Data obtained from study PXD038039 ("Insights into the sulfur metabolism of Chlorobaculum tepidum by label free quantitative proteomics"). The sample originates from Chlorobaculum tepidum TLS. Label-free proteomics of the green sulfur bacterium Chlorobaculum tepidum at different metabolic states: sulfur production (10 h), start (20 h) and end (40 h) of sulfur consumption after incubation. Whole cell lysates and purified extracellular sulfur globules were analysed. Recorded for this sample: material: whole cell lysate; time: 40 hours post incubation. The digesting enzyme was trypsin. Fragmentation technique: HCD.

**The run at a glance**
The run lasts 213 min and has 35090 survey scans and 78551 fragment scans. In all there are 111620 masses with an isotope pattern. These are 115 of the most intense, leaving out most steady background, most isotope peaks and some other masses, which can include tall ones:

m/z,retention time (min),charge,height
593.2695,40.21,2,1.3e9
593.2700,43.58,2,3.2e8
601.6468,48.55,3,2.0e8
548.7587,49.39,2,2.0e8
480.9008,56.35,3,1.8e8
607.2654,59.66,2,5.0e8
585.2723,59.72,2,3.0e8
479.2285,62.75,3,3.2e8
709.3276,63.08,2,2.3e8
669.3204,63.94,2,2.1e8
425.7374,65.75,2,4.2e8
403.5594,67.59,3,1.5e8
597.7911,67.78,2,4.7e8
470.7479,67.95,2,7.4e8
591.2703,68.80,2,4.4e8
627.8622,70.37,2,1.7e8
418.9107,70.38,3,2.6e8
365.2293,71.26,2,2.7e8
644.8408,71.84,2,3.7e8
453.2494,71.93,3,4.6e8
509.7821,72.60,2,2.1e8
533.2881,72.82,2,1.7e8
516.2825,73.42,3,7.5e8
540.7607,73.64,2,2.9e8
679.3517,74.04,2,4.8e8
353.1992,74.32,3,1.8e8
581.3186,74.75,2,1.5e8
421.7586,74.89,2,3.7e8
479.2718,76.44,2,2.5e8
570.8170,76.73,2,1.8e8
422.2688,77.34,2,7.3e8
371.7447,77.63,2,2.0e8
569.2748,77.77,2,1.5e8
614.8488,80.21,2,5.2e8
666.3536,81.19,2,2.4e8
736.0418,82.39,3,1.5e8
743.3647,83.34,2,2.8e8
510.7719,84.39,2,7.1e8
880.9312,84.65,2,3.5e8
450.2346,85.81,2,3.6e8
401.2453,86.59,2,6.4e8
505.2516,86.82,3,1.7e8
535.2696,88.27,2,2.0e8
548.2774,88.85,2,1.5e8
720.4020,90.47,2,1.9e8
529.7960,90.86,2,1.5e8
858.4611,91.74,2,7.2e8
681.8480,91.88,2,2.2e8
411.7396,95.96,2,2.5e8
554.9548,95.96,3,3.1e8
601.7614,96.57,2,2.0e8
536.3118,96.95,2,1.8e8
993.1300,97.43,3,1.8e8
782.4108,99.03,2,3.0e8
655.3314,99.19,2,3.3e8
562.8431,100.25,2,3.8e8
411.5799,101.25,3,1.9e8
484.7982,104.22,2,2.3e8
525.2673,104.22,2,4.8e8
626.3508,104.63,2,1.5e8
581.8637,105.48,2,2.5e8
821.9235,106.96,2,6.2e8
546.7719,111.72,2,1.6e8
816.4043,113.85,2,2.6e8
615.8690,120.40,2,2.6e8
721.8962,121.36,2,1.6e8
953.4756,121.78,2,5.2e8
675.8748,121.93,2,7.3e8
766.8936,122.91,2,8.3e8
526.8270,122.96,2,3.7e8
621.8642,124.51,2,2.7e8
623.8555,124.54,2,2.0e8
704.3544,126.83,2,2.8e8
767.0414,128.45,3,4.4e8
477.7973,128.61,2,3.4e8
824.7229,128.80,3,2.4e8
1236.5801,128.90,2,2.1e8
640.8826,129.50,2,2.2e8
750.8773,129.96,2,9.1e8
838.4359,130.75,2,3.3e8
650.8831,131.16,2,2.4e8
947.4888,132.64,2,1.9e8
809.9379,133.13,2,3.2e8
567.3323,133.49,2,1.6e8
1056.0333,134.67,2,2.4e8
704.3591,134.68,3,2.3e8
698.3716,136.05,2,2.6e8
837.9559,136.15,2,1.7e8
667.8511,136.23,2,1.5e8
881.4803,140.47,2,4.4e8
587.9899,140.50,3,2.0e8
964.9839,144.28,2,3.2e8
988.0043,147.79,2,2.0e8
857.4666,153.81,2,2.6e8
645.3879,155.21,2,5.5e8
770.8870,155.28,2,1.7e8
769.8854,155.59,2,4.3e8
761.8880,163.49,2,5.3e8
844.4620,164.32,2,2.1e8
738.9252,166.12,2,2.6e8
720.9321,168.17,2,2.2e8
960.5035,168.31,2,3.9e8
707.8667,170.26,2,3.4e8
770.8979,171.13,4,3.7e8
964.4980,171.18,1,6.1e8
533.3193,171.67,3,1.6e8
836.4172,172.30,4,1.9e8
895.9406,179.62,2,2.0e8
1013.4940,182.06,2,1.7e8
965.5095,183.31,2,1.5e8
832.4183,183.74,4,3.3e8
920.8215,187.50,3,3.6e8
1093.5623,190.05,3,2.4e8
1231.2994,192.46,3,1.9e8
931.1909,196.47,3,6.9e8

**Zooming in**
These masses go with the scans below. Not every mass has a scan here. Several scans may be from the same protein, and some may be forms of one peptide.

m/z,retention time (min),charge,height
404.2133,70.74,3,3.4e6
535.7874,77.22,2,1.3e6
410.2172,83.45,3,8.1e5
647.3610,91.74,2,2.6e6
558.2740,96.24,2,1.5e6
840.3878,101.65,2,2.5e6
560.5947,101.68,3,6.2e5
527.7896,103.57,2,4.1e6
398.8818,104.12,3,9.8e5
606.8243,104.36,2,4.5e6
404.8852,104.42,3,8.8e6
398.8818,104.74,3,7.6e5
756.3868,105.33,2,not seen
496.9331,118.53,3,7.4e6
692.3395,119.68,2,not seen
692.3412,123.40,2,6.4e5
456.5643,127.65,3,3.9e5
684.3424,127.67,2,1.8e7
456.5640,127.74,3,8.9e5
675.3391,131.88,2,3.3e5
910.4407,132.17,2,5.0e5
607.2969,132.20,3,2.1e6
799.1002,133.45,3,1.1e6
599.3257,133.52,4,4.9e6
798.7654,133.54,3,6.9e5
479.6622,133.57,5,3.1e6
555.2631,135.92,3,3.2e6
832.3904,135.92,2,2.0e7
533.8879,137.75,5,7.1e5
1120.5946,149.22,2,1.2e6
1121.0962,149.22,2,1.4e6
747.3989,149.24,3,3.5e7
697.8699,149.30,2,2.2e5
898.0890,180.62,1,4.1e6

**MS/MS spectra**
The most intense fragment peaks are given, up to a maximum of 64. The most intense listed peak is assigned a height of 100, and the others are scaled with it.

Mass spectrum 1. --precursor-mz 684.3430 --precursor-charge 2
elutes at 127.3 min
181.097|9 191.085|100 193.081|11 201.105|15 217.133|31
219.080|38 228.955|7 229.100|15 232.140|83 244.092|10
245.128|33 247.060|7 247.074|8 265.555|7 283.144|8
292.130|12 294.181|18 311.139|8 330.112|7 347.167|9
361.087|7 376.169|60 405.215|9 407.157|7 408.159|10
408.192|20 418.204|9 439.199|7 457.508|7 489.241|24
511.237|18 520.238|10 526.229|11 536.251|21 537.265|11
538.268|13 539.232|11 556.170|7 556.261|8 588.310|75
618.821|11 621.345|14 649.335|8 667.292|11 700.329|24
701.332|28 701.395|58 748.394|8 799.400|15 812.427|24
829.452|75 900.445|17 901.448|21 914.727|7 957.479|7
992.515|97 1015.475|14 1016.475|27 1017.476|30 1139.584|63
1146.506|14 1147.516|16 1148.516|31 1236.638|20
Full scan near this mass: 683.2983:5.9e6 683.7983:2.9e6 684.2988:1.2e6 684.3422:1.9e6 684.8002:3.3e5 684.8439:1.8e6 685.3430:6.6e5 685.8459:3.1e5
Assigned peaks:
992.515	y9
232.140	y2
829.452	y8
588.310	y6
1139.584	y10
376.169	b3
701.395	y7
245.128	int. PF
217.133	int. PF-CO
489.241	y5
812.427	y8-NH3
536.251	int. PFYQ
408.192	int. PFY
1236.638	y11
511.237	a4
201.105	a2
229.100	b2
292.130	int. YQ
667.292	b5
539.232	b4
618.821	y11(2+)
244.092	int. ADG
418.204	y4
405.215	int. YQI
347.167	y3
283.144	int. FY-CO
649.335	int. PFYQI
311.139	int. FY
439.199	int. FYQ
Rank 1: MPFYQIVAADGR
Confidence: 0.99
Other possibilities: none close
Source protein: Small ribosomal subunit protein bS16 (rpsP, Q8KD88)
Likely co-fragmented peptide: SMMDTVYNEFK/2 at m/z 682.80, with b2 219.080, y2 294.181, y4 537.265, y5 700.329, y6 799.400, y7 900.445, y8 1015.475, y9 1146.506

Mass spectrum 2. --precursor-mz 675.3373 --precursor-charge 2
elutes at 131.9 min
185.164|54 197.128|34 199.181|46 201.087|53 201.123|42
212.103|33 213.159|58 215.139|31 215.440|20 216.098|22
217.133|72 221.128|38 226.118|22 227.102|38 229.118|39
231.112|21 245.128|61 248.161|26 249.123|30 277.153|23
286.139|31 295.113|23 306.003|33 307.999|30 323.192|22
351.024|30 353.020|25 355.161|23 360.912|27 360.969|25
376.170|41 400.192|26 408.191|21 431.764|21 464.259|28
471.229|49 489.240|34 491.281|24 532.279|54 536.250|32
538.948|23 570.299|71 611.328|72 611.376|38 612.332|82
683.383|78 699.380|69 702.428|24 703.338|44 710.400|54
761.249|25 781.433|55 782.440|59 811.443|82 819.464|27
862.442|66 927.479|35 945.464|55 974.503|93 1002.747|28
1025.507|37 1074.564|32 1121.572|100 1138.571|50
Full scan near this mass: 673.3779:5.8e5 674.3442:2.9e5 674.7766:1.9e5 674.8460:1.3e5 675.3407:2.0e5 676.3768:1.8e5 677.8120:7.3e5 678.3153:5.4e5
Compared with scan 1, the neutral mass is about 18.01 Da lighter. The peaks in common include that scan's b3. Shifted by that mass: scan 1's y4 to 400.192, y5 to 471.229, y6 to 570.299, y7 to 683.383, y8 to 811.443.
Assigned peaks:
1121.572	y10
974.503	y9
811.443	y8
683.383	y7
570.299	y6
471.229	y5
376.170	b3
536.250	int. PFYQ
400.192	y4
408.191	int. PFY
Rank 1: MPFYQIVAAD[Dehydrated]GR
Confidence: 0.85
Other possibilities: none close
Source protein: Small ribosomal subunit protein bS16 (rpsP, Q8KD88)

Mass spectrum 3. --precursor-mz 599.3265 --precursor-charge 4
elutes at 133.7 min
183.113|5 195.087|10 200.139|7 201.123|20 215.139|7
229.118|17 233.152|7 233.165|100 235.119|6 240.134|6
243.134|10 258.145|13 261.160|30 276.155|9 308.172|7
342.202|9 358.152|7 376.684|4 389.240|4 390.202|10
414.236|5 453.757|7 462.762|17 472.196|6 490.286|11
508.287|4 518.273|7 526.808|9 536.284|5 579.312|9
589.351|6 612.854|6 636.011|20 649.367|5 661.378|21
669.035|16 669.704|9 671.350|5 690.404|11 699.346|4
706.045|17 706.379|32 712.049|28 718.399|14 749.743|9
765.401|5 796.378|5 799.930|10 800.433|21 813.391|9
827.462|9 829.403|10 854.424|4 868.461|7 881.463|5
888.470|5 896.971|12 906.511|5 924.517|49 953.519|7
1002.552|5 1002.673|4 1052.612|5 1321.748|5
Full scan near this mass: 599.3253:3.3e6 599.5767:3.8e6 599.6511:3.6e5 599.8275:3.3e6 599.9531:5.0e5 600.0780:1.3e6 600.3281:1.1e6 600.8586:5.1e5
Assigned peaks:
233.165	a2
924.517	y8
261.160	b2
712.049	y19(3+)
661.378	y12(2+)
201.123	int. TV
636.011	y17(3+)
462.762	y8(2+)
229.118	int. EV
669.035	y18(3+)
718.399	y13(2+)
258.145	y2-H2O
896.971	y16(2+)
490.286	y4
690.404	y6
799.930	y14(2+)
195.087	int. GH
243.134	int. LE
390.202	b3
579.312	y15(3+)
827.462	y7
276.155	y2
749.743	y20(3+)
526.808	y9(2+)
342.202	int. LEV
868.461	y15(2+)
953.519	y17(2+)
200.139	int. AK
453.757	y8-H2O(2+)
308.172	int. LGH
215.139	int. TI
358.152	int. GHY
612.854	y11(2+)
589.351	y5
235.119	int. PH
472.196	int. GHYN
906.511	y8-H2O
183.113	int. TV-H2O
1321.748	y12
536.284	int. PHTVT
414.236	y7(2+)
649.367	int. PHTVTI
1052.612	y9
389.240	y3
Rank 1: FLEVLGHYNPTAKPHTVTIEK
Confidence: 0.99
Other possibilities: none close
Source protein: Small ribosomal subunit protein bS16 (rpsP, Q8KD88)

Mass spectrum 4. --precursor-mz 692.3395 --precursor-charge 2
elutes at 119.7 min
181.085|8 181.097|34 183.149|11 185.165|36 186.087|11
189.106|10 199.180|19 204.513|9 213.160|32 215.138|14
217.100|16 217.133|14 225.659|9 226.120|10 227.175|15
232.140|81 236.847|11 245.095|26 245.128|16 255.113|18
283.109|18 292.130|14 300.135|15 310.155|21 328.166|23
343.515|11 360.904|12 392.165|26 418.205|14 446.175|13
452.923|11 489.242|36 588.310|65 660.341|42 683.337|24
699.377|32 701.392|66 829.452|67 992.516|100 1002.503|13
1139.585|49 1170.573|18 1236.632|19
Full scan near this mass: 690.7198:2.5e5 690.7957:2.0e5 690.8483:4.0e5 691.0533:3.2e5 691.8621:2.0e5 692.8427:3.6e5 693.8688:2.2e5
Against scan 1, the neutral mass is about 15.99 Da heavier. The peaks in common include that scan's y4, y5, y6, y7, y8, y9, y10 and y11. Shifted by that mass: that scan's b2 to 245.095, b3 to 392.165.
Assigned peaks:
992.516	y9
232.140	y2
829.452	y8
701.392	y7
588.310	y6
1139.585	y10
660.341	precursor-CH4SO(2+)
489.242	y5
185.165	int. IV-CO
181.097	b2-CH4SO
213.160	int. IV
245.095	b2
392.165	b3
683.337	precursor-H2O(2+)
328.166	b3-CH4SO
1236.632	y11
217.100	a2
245.128	int. PF
418.205	y4
292.130	int. YQ
217.133	int. PF-CO
Rank 1: M[Oxidation]PFYQIVAADGR
Confidence: 0.99
Other possibilities: none close
Source protein: Small ribosomal subunit protein bS16 (rpsP, Q8KD88)

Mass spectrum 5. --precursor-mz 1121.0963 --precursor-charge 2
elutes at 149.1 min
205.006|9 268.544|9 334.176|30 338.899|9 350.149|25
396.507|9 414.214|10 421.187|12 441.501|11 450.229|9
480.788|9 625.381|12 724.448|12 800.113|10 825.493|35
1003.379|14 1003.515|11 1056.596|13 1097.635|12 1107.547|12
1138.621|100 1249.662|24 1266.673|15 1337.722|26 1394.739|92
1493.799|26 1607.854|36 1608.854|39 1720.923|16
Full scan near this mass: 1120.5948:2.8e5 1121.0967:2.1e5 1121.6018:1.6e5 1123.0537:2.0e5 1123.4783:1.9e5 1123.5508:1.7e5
Assigned peaks:
1138.621	y10
1394.739	y13
1608.854	y15 M+1
1607.854	y15
825.493	y7
334.176	b3
1493.799	y14
1337.722	y12
350.149	int. YW
1249.662	y11-NH3
1720.923	y16
1266.673	y11
724.448	y6
421.187	int. AYW
625.381	y5
414.214	int. WLN
Rank 1: VAYWLNVGAQPTDTVHSLIR with an M+1 precursor
Confidence: 0.99
Other possibilities: none close
Source protein: Small ribosomal subunit protein bS16 (rpsP, Q8KD88)

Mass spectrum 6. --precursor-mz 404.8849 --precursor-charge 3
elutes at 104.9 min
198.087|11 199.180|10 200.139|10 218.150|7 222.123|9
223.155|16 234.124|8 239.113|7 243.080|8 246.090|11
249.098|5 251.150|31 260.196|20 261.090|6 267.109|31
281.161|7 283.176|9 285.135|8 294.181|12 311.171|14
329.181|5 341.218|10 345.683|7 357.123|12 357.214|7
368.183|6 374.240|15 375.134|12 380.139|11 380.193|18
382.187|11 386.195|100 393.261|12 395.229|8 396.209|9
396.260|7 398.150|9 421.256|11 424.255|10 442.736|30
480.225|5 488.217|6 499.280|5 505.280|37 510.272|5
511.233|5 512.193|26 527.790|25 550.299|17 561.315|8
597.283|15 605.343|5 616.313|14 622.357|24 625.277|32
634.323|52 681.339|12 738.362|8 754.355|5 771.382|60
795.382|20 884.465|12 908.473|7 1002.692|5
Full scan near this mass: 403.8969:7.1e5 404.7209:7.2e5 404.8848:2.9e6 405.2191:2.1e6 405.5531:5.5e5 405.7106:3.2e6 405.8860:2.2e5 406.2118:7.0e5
Assigned peaks:
386.195	y6(2+)
771.382	y6
634.323	y5
505.280	y4
251.150	int. LH
267.109	int. HE
442.736	y7(2+)
512.193	int. HEMN
527.790	y9(2+)
260.196	y2
380.193	int. LHE
223.155	int. LH-CO
374.240	y3
616.313	y5-H2O
311.171	b4-H2O
357.123	int. EMN-H2O
884.465	y7
375.134	int. EMN
380.139	int. HEM-H2O
198.087	b3-H2O
421.256	int. GLLH
246.090	int. MN
424.255	b5-H2O
398.150	int. HEM
243.080	int. EM-H2O
561.315	b6-H2O
357.214	y3-NH3
239.113	int. HE-CO
281.161	b6-H2O(2+)
345.683	b7-H2O(2+)
488.217	int. EMNL
261.090	int. EM
329.181	b4
249.098	int. HE-H2O
754.355	y6-NH3
511.233	int. LHEM
499.280	y8(2+)
Rank 1: GTGLLHEMNLK
Confidence: 0.99
Other possibilities: none close
Source protein: Small ribosomal subunit protein bS16 (rpsP, Q8KD88)

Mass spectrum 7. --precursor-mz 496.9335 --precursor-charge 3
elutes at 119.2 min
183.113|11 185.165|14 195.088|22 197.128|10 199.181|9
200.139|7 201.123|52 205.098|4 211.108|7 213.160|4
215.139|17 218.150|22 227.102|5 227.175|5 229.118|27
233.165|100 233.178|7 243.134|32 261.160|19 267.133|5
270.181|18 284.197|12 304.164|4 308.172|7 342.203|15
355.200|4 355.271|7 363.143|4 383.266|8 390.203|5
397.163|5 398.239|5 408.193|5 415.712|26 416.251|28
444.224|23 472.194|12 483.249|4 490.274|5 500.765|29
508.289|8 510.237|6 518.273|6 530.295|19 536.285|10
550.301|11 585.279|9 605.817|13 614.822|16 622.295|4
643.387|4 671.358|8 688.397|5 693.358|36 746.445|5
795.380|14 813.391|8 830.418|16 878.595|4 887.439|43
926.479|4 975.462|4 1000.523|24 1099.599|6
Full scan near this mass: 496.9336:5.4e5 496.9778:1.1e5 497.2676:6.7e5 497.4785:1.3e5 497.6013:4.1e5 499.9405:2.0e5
Compared with scan 3, this peptide measures about 905.50 Da lighter. Shared peaks include scan 3's b2 and b3. Shifted by that mass, divided by the ion's charge: scan 3's y12 to 416.251 (y4 here), y15(2+) to 415.712 (y7(2+) here), y16(2+) to 444.224 (y8(2+) here), y17(2+) to 500.765 (y9(2+) here).
Assigned peaks:
233.165	a2
201.123	y2-NH3
887.439	y8
693.358	y6
243.134	int. LE
500.765	y9(2+)
416.251	y4
229.118	int. EV
415.712	y7(2+)
1000.523	y9
444.224	y8(2+)
218.150	y2
195.088	int. GH
261.160	b2
530.295	y5
270.181	int. VLG
215.139	int. LE-CO
614.822	y11(2+)
830.418	y7
342.203	int. LEV
185.165	int. VL-CO
605.817	y11-H2O(2+)
472.194	int. GHYN
550.301	y10(2+)
813.391	y7-NH3
671.358	y12(2+)
200.139	y2-H2O
211.108	int. EV-H2O
308.172	int. LGH
1099.599	y10
398.239	y4-H2O
390.203	b3
213.160	int. VL
Rank 1: FLEVLGHYNPTAK
Confidence: 0.99
Other possibilities: none close
Source protein: Small ribosomal subunit protein bS16 (rpsP, Q8KD88)

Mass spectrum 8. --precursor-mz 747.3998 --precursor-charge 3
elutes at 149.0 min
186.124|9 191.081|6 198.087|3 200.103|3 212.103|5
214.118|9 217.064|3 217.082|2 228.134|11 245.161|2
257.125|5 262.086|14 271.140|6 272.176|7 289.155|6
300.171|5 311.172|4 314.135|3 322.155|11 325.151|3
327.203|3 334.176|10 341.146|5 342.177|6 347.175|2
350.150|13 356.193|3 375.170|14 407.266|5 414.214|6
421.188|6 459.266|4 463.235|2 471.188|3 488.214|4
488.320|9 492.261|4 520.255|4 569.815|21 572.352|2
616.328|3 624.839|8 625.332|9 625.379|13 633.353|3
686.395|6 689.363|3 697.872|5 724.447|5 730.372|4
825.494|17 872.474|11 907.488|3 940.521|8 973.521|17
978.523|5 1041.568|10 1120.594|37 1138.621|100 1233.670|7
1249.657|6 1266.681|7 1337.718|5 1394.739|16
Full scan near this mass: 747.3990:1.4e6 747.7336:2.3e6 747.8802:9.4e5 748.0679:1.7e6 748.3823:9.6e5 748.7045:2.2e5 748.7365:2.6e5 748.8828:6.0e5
Assigned peaks:
1138.621	y10
569.815	y10(2+)
825.494	y7
1394.739	y13
350.150	int. YW
625.379	y5
322.155	int. YW-CO
228.134	int. LN
1041.568	y9
334.176	b3
625.332	y11-NH3(2+)
488.320	y4
214.118	int. NV
186.124	int. NV-CO
940.521	y8
624.839	y11-H2O(2+)
272.176	int. WL-CO
1266.681	y11
421.188	int. AYW
271.140	int. NVG
414.214	int. WLN
1249.657	y11-NH3
342.177	int. NVGA
724.447	y6
1337.718	y12
300.171	int. WL
697.872	y13(2+)
257.125	int. GAQ
492.261	a4
520.255	b4
200.103	int. AQ
356.193	int. VGAQ
689.363	y13-NH3(2+)
314.135	int. PTD
327.203	int. LNV
463.235	int. YWL
217.082	int. TD
Rank 1: VAYWLNVGAQPTDTVHSLIR
Confidence: 0.99
Other possibilities: none close
Source protein: Small ribosomal subunit protein bS16 (rpsP, Q8KD88)
Likely co-fragmented peptide: M[Oxidation]NIFTWNINGIR/2 at m/z 747.88, with b2 262.086, b3 375.170, y4 459.266, y5 572.352, y6 686.395, y7 872.474, y8 973.521, y9 1120.594, y10 1233.670

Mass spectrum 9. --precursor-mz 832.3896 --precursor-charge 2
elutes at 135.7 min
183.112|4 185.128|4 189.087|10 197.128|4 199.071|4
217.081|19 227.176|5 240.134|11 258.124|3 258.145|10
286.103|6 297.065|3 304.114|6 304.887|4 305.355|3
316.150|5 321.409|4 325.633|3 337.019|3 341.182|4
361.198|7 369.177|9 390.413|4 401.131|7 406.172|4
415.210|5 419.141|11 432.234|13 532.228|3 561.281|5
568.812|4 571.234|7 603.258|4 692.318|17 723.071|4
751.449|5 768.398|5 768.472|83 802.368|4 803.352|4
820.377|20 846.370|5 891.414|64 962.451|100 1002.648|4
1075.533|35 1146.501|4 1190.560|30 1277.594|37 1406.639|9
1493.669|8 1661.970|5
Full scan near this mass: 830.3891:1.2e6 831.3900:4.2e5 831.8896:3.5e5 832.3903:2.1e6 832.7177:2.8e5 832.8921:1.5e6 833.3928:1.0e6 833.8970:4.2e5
Assigned peaks:
962.451	y8
891.414	y7
1277.594	y11
1075.533	y9
1190.560	y10
820.377	y6
217.081	int. SE
692.318	y5
432.234	y3
240.134	b3-H2O
419.141	int. SESD
258.145	b3
189.087	int. SE-CO
369.177	b4-H2O
1406.639	y12
1493.669	y13
571.234	b6-H2O
361.198	y2
304.114	int. SES
286.103	int. SES-H2O
561.281	y4
316.150	int. SDI
415.210	y3-NH3
802.368	y6-H2O
803.352	y6-NH3
199.071	int. SE-H2O
185.128	int. IA
258.124	int. AW
Rank 1: GLSESDIAAQMEAWR
Confidence: 0.99
Other possibilities: none close
Source protein: Small ribosomal subunit protein bS16 (rpsP, Q8KD88)

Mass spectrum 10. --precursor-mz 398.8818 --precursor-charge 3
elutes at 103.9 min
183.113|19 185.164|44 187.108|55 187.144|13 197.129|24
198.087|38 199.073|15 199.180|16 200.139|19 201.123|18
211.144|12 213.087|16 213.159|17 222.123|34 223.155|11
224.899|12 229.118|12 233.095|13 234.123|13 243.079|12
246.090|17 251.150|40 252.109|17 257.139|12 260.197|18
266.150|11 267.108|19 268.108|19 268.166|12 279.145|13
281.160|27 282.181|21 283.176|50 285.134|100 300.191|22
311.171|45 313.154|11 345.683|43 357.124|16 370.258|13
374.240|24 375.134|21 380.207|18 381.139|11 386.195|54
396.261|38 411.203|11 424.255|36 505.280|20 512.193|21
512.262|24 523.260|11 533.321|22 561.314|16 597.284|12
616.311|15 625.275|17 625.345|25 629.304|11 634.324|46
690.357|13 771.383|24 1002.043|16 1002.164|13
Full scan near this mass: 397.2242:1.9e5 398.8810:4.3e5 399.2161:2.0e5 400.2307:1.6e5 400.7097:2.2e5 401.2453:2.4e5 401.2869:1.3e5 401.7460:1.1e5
Compared with scan 6, the neutral mass is about 18.01 Da lighter. Recurring here: that scan's y2, y3, y4, y5, y6 and y6(2+). Moved by the same mass: scan 6's b4 to 311.171.
Assigned peaks:
386.195	y6(2+)
283.176	a4
634.324	y5
311.171	b4
345.683	b7(2+)
198.087	b3
396.261	a5
424.255	b5
281.160	b6(2+)
374.240	y3
771.383	y6
533.321	a6
375.134	int. EMN
512.193	int. HEMN
505.280	y4
260.197	y2
357.124	int. EMN-H2O
561.314	b6
616.311	y5-H2O
690.357	b7
411.203	b8(2+)
Rank 1: GT[Dehydrated]GLLHEMNLK
Confidence: 0.80
Other possibilities: none close
Source protein: Small ribosomal subunit protein bS16 (rpsP, Q8KD88), if the peptide is right

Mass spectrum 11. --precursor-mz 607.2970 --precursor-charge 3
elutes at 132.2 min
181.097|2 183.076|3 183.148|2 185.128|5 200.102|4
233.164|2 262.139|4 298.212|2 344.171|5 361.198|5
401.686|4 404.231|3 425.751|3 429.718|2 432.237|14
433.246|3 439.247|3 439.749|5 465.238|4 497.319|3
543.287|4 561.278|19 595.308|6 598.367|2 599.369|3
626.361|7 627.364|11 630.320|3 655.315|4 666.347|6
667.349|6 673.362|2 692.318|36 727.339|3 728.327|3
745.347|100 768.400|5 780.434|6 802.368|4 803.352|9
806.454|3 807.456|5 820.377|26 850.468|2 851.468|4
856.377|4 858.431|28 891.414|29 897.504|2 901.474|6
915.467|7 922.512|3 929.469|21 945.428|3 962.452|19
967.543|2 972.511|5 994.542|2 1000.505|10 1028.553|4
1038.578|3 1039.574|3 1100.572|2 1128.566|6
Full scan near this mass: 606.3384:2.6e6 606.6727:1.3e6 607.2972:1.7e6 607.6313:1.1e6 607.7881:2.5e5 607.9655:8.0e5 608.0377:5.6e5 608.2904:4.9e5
Compared with scan 9, the neutral mass is about 156.10 Da heavier. Recurring here: that scan's y2, y3, y4, y5, y6, y7 and y8.
Assigned peaks:
745.347	b7
692.318	y5
891.414	y7
858.431	b8
820.377	y6
929.469	b9
962.452	y8
561.278	y4
432.237	y3
1000.505	b10
803.352	y6-NH3
901.474	a9
1128.566	b11
972.511	a10
185.128	int. IA
361.198	y2
344.171	y2-NH3
401.686	y6-H2O(2+)
802.368	y6-H2O
200.102	int. AQ
543.287	b5
465.238	b9(2+)
630.320	b6
945.428	y8-NH3
728.327	b7-NH3
727.339	b7-H2O
429.718	b8(2+)
1100.572	a11
Rank 1: RGLSESDIAAQMEAWR
Confidence: 0.99
Other possibilities: none close
Source protein: Small ribosomal subunit protein bS16 (rpsP, Q8KD88)
Likely co-fragmented peptide: RIINEPTAAALAYGLDK/3 at m/z 606.00, with y2 262.139, b4 497.319, y5 595.308, b5 626.361, y6 666.347, y8 850.468

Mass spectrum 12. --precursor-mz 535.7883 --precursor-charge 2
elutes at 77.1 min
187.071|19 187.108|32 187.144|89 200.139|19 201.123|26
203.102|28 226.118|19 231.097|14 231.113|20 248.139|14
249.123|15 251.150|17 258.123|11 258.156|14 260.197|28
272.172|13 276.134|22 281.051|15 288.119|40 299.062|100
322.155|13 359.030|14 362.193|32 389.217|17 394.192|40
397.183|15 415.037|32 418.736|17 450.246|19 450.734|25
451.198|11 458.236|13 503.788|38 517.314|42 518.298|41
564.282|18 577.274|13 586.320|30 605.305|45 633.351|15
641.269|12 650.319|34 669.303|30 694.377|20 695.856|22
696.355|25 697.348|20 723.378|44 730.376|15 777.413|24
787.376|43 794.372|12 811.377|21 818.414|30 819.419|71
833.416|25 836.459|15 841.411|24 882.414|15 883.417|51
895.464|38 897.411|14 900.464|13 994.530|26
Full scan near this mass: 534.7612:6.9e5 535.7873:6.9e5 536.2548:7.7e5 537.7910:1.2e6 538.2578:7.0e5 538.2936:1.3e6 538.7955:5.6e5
Assigned peaks:
723.378	y6-CH4SO
787.376	y6
394.192	y6(2+)
503.788	precursor-CH4SO(2+)
650.319	y5
362.193	y6-CH4SO(2+)
586.320	y5-CH4SO
260.197	y2
450.734	y7(2+)
811.377	b7
418.736	y7-CH4SO(2+)
397.183	b7-H2O(2+)
836.459	y7-CH4SO
900.464	y7
Rank 1: GLLHEM[Oxidation]NLK
Confidence: 0.95
Other possibilities: none close
Source protein: Small ribosomal subunit protein bS16 (rpsP, Q8KD88)

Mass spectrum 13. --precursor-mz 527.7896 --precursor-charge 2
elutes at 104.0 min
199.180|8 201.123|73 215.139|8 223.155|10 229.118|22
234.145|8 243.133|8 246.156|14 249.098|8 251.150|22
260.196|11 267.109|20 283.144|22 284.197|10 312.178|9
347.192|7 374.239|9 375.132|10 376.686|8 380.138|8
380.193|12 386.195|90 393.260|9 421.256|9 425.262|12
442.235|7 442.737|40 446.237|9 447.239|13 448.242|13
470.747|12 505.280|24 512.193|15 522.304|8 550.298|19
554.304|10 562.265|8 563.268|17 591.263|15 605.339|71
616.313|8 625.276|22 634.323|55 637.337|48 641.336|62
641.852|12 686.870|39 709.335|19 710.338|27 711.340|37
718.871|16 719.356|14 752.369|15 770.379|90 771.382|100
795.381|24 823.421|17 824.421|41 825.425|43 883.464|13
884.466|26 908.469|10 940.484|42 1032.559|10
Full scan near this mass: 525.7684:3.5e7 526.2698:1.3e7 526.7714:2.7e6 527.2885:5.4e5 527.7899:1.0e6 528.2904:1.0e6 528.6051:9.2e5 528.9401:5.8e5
Relative to scan 12, this peptide measures about 16.00 Da lighter. The peaks in common include scan 12's y2. Moved by the same mass, divided by the ion's charge: scan 12's b7 to 795.381, y5 to 634.323, y6 to 771.382, y6(2+) to 386.195, y7 to 884.466.
Assigned peaks:
771.382	y6
386.195	y6(2+)
634.323	y5
442.737	y7(2+)
884.466	y7
795.381	b7
505.280	y4
550.298	b5
512.193	int. HEMN
380.193	int. LHE
260.196	y2
375.132	int. EMN
284.197	b3
908.469	b8
374.239	y3
421.256	b4
393.260	a4
522.304	a5
616.313	y5-H2O
Rank 1: GLLHEMNLK
Confidence: 0.99
Other possibilities: none close
Source protein: Small ribosomal subunit protein bS16 (rpsP, Q8KD88)

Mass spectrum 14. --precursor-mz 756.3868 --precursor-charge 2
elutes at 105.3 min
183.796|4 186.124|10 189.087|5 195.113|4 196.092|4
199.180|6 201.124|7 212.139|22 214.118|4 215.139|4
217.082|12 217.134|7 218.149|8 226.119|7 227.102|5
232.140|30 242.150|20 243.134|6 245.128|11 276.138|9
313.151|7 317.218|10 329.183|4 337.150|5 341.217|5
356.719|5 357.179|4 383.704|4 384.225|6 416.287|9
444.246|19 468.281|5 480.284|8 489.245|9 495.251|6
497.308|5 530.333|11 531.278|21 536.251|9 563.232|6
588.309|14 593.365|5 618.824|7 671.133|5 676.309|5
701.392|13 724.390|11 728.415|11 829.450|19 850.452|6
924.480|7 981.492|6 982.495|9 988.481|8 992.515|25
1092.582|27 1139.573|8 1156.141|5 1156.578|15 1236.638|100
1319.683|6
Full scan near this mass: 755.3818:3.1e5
Relative to scan 4, the neutral mass is about 128.09 Da heavier. Recurring here: scan 4's y2, y5, y6, y7, y8, y9, y10 and y11.
Assigned peaks:
1236.638	y11
232.140	y2
992.515	y9
212.139	b2-CH4SO
242.150	int. VAA
829.450	y8
588.309	y6
701.392	y7
724.390	precursor-CH4SO(2+)
276.138	b2
536.251	int. PFYQ
489.245	y5
1139.573	y10
618.824	y11(2+)
341.217	int. QIV
357.179	int. VAAD
Rank 1: KM[Oxidation]PFYQIVAADGR
Confidence: 0.99
Other possibilities: none close
Source protein: Small ribosomal subunit protein bS16 (rpsP, Q8KD88)

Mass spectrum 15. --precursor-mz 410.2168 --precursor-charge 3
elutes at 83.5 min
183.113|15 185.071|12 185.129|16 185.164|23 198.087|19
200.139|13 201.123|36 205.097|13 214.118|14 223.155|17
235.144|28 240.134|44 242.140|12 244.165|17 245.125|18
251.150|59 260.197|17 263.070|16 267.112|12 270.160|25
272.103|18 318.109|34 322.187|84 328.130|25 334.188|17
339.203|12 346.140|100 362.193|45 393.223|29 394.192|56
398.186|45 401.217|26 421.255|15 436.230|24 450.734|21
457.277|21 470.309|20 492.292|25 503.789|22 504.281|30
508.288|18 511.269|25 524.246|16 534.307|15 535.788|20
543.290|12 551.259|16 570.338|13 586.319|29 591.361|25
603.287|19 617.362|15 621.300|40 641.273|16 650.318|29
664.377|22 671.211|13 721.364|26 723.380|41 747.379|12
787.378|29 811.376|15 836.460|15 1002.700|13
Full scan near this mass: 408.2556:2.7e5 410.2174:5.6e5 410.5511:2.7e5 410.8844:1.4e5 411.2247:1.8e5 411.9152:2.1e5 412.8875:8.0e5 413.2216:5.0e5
Against scan 6, the neutral mass is about 16.00 Da heavier. Shared peaks include that scan's y2. Shifted by that mass, divided by the ion's charge: scan 6's y5 to 650.318, y6 to 787.378, y6(2+) to 394.192, y7(2+) to 450.734, y9(2+) to 535.788.
Assigned peaks:
394.192	y6(2+)
362.193	y6-CH4SO(2+)
723.380	y6-CH4SO
787.378	y6
586.319	y5-CH4SO
650.318	y5
503.789	y9-CH4SO(2+)
450.734	y7(2+)
457.277	y4-CH4SO
535.788	y9(2+)
198.087	b3-H2O
260.197	y2
836.460	y7-CH4SO
Rank 1: GTGLLHEM[Oxidation]NLK
Confidence: 0.90
Other possibilities: none close
Source protein: Small ribosomal subunit protein bS16 (rpsP, Q8KD88)

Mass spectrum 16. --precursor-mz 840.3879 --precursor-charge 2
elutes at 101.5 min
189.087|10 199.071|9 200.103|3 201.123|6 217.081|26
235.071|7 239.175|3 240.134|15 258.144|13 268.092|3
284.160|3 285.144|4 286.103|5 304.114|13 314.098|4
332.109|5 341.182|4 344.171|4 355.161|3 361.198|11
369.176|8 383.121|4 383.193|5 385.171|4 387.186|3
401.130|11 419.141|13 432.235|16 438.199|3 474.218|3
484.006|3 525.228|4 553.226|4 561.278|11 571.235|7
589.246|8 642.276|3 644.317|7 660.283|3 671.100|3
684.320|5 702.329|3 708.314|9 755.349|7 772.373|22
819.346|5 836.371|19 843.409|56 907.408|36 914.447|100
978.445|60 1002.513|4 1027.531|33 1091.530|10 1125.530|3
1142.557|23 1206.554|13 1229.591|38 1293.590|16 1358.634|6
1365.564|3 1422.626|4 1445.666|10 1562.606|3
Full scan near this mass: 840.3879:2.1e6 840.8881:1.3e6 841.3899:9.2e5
Relative to scan 9, this peptide measures about 16.00 Da heavier. The peaks in common include that scan's b3, y2, y3 and y4. Shifted by that mass: scan 9's y5 to 708.314, y6 to 836.371, y7 to 907.408, y8 to 978.445, y9 to 1091.530.
Assigned peaks:
914.447	y8-CH4SO
978.445	y8
843.409	y7-CH4SO
1229.591	y11-CH4SO
907.408	y7
1027.531	y9-CH4SO
1142.557	y10-CH4SO
772.373	y6-CH4SO
836.371	y6
432.235	y3
1293.590	y11
240.134	b3-H2O
419.141	int. SESD
1206.554	y10
258.144	b3
304.114	int. SES
561.278	y4
361.198	y2
1091.530	y9
1445.666	y13-CH4SO
708.314	y5
369.176	b4-H2O
589.246	b6
644.317	y5-CH4SO
571.235	b6-H2O
1358.634	y12-CH4SO
286.103	int. SES-H2O
332.109	int. ESD
819.346	y6-NH3
684.320	b7-H2O
1422.626	y12
314.098	int. ESD-H2O
344.171	y2-NH3
387.186	b4
474.218	b5
702.329	b7
Rank 1: GLSESDIAAQM[Oxidation]EAWR
Confidence: 0.99
Other possibilities: none close
Source protein: Small ribosomal subunit protein bS16 (rpsP, Q8KD88)

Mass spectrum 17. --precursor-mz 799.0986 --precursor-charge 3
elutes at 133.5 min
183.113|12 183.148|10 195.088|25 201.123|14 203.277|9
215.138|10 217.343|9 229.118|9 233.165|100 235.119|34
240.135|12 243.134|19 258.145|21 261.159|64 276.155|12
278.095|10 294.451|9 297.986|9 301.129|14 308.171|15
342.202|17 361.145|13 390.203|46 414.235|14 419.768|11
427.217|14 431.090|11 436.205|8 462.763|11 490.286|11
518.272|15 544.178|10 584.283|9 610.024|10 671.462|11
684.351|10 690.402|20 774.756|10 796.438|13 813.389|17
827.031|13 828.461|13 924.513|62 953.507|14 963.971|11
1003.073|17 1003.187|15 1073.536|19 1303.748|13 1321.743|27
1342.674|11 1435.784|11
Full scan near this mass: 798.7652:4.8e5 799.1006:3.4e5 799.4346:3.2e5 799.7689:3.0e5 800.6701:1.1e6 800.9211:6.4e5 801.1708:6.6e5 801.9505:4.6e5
Assigned peaks:
233.165	a2
261.159	b2
924.513	y8
390.203	b3
235.119	int. PH
1321.743	y12
195.088	int. GH
258.145	y2-H2O
690.402	y6
1073.536	b9
243.134	int. LE
342.202	int. LEV
308.171	int. LGH
201.123	int. TV
414.235	y7(2+)
301.129	int. HY
953.507	y17(2+)
796.438	b7
1303.748	y12-H2O
183.113	int. TV-H2O
276.155	y2
462.763	y8(2+)
1435.784	y13
490.286	y4
1342.674	b12
215.138	int. TI
229.118	int. EV
Rank 1: FLEVLGHYNPTAKPHTVTIEK with an M+1 precursor
Confidence: 0.99
Other possibilities: none close
Source protein: Small ribosomal subunit protein bS16 (rpsP, Q8KD88)

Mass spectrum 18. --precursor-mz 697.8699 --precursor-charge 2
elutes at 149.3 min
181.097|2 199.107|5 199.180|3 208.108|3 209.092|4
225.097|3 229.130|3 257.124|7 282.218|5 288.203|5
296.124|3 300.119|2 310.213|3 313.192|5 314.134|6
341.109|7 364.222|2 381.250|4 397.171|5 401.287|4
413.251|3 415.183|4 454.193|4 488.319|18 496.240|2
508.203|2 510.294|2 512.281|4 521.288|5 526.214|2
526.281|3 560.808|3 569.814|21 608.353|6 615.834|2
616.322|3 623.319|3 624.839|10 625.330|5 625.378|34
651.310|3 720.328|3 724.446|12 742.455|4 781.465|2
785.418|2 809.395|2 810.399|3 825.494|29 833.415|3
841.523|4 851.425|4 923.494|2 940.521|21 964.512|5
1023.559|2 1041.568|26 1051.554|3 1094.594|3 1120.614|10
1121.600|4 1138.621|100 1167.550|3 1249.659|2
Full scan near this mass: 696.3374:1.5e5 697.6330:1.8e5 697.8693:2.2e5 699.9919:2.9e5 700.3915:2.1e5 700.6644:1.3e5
Compared with scan 8, this peptide measures about 845.45 Da lighter. The peaks in common include scan 8's y4, y5, y6, y7, y8, y9, y10 and y10(2+).
Assigned peaks:
1138.621	y10
625.378	y5
825.494	y7
1041.568	y9
940.521	y8
569.814	y10(2+)
488.319	y4
724.446	y6
624.839	y11-H2O(2+)
1120.614	y10-H2O
257.124	b3
608.353	y5-NH3
314.134	int. PTD
521.288	y9(2+)
288.203	y2
625.330	y11-NH3(2+)
199.107	int. PT
512.281	y9-H2O(2+)
1121.600	y10-NH3
401.287	y3
415.183	int. PTDT
296.124	int. PTD-H2O
560.808	y10-H2O(2+)
225.097	int. HS
651.310	int. PTDTVH
229.130	a3
413.251	y7(2+)
1023.559	y9-H2O
923.494	y8-NH3
1249.659	y11-NH3
181.097	int. PT-H2O
Rank 1: GAQPTDTVHSLIR
Confidence: 0.99
Other possibilities: none close
Source protein: Small ribosomal subunit protein bS16 (rpsP, Q8KD88)

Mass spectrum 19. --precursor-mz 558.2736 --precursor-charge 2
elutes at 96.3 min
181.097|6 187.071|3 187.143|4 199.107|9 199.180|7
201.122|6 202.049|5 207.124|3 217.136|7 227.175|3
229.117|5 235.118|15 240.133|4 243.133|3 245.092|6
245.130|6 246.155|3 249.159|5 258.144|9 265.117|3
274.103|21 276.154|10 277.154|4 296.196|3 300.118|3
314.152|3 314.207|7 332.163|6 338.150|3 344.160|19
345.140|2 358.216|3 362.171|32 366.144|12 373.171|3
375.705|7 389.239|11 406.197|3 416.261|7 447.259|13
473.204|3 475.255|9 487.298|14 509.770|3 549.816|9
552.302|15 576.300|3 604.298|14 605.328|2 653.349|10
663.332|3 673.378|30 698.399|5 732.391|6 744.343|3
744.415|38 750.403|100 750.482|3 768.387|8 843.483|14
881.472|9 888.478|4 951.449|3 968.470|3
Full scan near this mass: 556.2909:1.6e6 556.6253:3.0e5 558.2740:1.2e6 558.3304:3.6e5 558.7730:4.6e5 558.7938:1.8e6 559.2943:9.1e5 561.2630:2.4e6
Assigned peaks: nothing assigned
Rank 1: no reliable match
Seems to contain ions of: SGEVAWAGIAR/2 at m/z 558.79, with y2 246.155, b3 274.103, b4 373.171, y4 416.261, y5 487.298, y6 673.378, y7 744.415, y8 843.483

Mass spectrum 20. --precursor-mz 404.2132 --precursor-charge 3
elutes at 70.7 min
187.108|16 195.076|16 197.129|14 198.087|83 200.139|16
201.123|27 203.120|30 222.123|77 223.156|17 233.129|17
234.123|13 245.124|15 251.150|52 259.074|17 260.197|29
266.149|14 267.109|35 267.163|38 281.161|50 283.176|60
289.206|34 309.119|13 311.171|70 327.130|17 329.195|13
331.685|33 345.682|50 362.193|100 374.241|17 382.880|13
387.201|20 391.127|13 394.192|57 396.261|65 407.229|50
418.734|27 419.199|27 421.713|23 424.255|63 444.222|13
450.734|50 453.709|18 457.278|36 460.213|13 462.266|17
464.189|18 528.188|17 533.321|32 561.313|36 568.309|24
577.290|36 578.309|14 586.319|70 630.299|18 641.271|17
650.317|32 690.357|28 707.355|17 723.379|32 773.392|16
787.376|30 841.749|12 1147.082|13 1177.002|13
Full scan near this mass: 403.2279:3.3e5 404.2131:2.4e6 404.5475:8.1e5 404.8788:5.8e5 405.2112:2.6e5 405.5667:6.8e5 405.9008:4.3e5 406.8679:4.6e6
Against scan 15, this peptide measures about 18.01 Da lighter. Recurring here: scan 15's y2, y5, y6, y6(2+) and y7(2+).
Assigned peaks:
362.193	y6-CH4SO(2+)
198.087	b3
311.171	b4
586.319	y5-CH4SO
396.261	a5
424.255	b5
283.176	a4
394.192	y6(2+)
450.734	y7(2+)
345.682	b7(2+)
281.161	b6(2+)
457.278	y4-CH4SO
561.313	b6
723.379	y6-CH4SO
533.321	a6
650.317	y5
787.376	y6
260.197	y2
690.357	b7
418.734	y7-CH4SO(2+)
419.199	b8(2+)
374.241	y3
528.188	int. HEM[Oxidation]N
773.392	b8-CH4SO
382.880	precursor-CH4SO(3+)
391.127	int. EM[Oxidation]N
Rank 1: GT[Dehydrated]GLLHEM[Oxidation]NLK
Confidence: 0.80
Other possibilities: none close
Source protein: Small ribosomal subunit protein bS16 (rpsP, Q8KD88), if the peptide is right

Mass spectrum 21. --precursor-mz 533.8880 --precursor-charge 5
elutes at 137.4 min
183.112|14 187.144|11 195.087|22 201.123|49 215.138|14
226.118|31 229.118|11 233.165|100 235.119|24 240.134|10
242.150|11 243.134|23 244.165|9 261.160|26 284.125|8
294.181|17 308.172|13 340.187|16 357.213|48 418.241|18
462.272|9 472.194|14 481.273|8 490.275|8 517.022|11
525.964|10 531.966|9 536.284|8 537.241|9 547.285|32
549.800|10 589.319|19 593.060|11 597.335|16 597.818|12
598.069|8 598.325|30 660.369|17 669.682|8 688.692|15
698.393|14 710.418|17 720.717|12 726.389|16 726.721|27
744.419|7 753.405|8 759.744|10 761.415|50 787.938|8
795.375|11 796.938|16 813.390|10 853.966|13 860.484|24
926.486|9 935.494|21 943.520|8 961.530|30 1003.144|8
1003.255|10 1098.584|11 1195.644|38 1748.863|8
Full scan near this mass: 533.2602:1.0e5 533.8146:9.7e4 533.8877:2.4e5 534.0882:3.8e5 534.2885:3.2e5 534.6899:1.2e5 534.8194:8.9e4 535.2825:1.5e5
Compared with scan 3, the neutral mass is about 271.13 Da heavier. Shared peaks include scan 3's b2. Shifted by that mass: that scan's y2 to 547.285 (y4 here), y3 to 660.369 (y5 here), y4 to 761.415 (y6 here), y5 to 860.484 (y7 here), y6 to 961.530 (y8 here).
Assigned peaks:
233.165	a2
761.415	y6
201.123	int. TV
1195.644	y10
547.285	y4
598.325	y10(2+)
961.530	y8
726.721	y19(3+) M+1
261.160	b2
860.484	y7
235.119	int. PH
243.134	int. LE
195.087	int. GH
935.494	y16(2+)
589.319	y10-H2O(2+)
418.241	y3
660.369	y5
726.389	y19(3+)
796.938	y14(2+)
688.692	y18(3+)
183.112	int. TV-H2O
215.138	int. TI
472.194	int. GHYN
308.172	int. LGH
853.966	y15(2+)
229.118	int. EV
1098.584	y9
187.144	int. TI-CO
549.800	y9(2+)
926.486	y16-H2O(2+)
481.273	y8(2+)
787.938	y14-H2O(2+)
536.284	int. PHTVT
943.520	y8-H2O
669.682	y17(3+)
Rank 1: FLEVLGHYNPTAKPHTVTIEKDR
Confidence: 0.99
Other possibilities: none close
Source protein: Small ribosomal subunit protein bS16 (rpsP, Q8KD88)
Likely co-fragmented peptide: LAGAGVQIPQI/2 at m/z 533.82, with b3 242.150, y3 357.213, b7 597.335, b8 710.418

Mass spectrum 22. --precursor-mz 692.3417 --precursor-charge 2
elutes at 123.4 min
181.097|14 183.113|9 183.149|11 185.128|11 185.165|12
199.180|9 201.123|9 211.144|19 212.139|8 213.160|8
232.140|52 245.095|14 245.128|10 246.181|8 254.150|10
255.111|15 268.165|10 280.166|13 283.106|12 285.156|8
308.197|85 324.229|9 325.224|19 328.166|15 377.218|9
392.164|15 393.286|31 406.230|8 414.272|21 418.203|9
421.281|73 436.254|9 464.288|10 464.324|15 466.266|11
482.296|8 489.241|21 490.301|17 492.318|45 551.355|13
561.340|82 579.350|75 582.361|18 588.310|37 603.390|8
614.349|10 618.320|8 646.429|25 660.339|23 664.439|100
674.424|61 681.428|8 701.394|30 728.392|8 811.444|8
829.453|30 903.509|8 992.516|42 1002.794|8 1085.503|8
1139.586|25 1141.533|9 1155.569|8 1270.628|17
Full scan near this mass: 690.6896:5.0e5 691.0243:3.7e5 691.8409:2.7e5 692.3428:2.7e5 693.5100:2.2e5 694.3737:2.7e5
Same precursor as scan 4, but 4 min later. Shared peaks include scan 4's y2, y4, y5, y6, y7, y8, y9 and y10.
Assigned peaks:
232.140	y2
992.516	y9
588.310	y6
701.394	y7
829.453	y8
1139.586	y10
660.339	precursor-CH4SO(2+)
489.241	y5
328.166	b3-CH4SO
392.164	b3
181.097	b2-CH4SO
245.095	b2
418.203	y4
811.444	y8-H2O
Rank 1: M[Oxidation]PFYQIVAADGR
Confidence: 0.99
Other possibilities: none close
Source protein: Small ribosomal subunit protein bS16 (rpsP, Q8KD88)

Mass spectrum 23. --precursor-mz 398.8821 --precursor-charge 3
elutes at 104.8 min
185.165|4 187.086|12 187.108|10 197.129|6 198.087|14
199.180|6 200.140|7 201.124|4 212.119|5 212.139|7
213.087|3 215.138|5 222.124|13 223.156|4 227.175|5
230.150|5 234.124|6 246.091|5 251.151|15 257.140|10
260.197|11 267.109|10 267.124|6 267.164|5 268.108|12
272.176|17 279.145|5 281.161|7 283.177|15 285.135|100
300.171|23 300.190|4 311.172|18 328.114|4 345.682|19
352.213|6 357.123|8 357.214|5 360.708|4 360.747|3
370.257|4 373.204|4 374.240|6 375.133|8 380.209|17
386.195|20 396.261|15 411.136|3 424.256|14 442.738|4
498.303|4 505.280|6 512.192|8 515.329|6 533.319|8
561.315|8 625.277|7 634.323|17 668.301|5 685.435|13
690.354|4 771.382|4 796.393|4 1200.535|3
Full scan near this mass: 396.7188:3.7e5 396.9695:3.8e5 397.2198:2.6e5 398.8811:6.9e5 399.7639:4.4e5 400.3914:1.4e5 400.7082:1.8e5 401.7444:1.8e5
Compared with scan 6, this peptide measures about 18.01 Da lighter. Recurring here: scan 6's y2, y3, y4, y5, y6, y6(2+) and y7(2+). Shifted by that mass: that scan's b4 to 311.172.
Assigned peaks:
386.195	y6(2+)
345.682	b7(2+)
311.172	b4
634.323	y5
396.261	a5
283.177	a4
424.256	b5
198.087	b3
260.197	y2
561.315	b6
357.123	int. EMN-H2O
375.133	int. EMN
512.192	int. HEMN
533.319	a6
281.161	b6(2+)
505.280	y4
374.240	y3
357.214	y3-NH3
690.354	b7
442.738	y7(2+)
771.382	y6
Rank 1: GT[Dehydrated]GLLHEMNLK
Confidence: 0.85
Other possibilities: none close
Source protein: Small ribosomal subunit protein bS16 (rpsP, Q8KD88)

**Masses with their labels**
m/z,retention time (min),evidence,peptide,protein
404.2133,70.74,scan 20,GT[Dehydrated]GLLHEM[Oxidation]NLK (uncertain),"rpsP, if the peptide is right"
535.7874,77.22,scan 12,GLLHEM[Oxidation]NLK,rpsP
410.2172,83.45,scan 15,GTGLLHEM[Oxidation]NLK,rpsP
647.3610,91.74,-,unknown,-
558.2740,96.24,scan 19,unknown,-
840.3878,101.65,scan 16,GLSESDIAAQM[Oxidation]EAWR,rpsP
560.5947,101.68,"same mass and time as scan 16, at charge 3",GLSESDIAAQM[Oxidation]EAWR,rpsP
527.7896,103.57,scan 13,GLLHEMNLK,rpsP
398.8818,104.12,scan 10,GT[Dehydrated]GLLHEMNLK (uncertain),"rpsP, if the peptide is right"
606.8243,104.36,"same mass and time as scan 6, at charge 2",GTGLLHEMNLK,rpsP
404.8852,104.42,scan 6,GTGLLHEMNLK,rpsP
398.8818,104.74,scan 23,GT[Dehydrated]GLLHEMNLK,rpsP
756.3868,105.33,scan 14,KM[Oxidation]PFYQIVAADGR,rpsP
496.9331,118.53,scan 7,FLEVLGHYNPTAK,rpsP
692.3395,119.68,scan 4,M[Oxidation]PFYQIVAADGR,rpsP
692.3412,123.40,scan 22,M[Oxidation]PFYQIVAADGR,rpsP
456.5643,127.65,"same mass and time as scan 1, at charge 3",MPFYQIVAADGR,rpsP
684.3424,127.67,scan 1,MPFYQIVAADGR,rpsP
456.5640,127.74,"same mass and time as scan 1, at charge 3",MPFYQIVAADGR,rpsP
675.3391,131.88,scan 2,MPFYQIVAAD[Dehydrated]GR,rpsP
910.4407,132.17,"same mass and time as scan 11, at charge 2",RGLSESDIAAQMEAWR,rpsP
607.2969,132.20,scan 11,RGLSESDIAAQMEAWR,rpsP
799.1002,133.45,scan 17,FLEVLGHYNPTAKPHTVTIEK with an M+1 precursor,rpsP
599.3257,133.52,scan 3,FLEVLGHYNPTAKPHTVTIEK,rpsP
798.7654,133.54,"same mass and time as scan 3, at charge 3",FLEVLGHYNPTAKPHTVTIEK,rpsP
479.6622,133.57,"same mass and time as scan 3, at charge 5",FLEVLGHYNPTAKPHTVTIEK,rpsP
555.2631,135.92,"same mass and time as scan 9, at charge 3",GLSESDIAAQMEAWR,rpsP
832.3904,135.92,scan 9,GLSESDIAAQMEAWR,rpsP
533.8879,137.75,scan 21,FLEVLGHYNPTAKPHTVTIEKDR,rpsP
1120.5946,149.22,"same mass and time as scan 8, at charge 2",VAYWLNVGAQPTDTVHSLIR,rpsP
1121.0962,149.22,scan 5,VAYWLNVGAQPTDTVHSLIR with an M+1 precursor,rpsP
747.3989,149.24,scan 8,VAYWLNVGAQPTDTVHSLIR,rpsP
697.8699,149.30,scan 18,GAQPTDTVHSLIR,rpsP
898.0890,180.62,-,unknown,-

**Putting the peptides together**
- Scans 1, 2, 3, 4, 5, 6, 7, 8, 9, 11, 12, 13, 14, 15, 16, 17, 18, 21, 22 and 23: 11 peptides of Small ribosomal subunit protein bS16 (rpsP, Q8KD88). These scans cover residues 13-25, 32-85 and 87-102 of its 134 residues. Scans 10 and 20 may belong here too.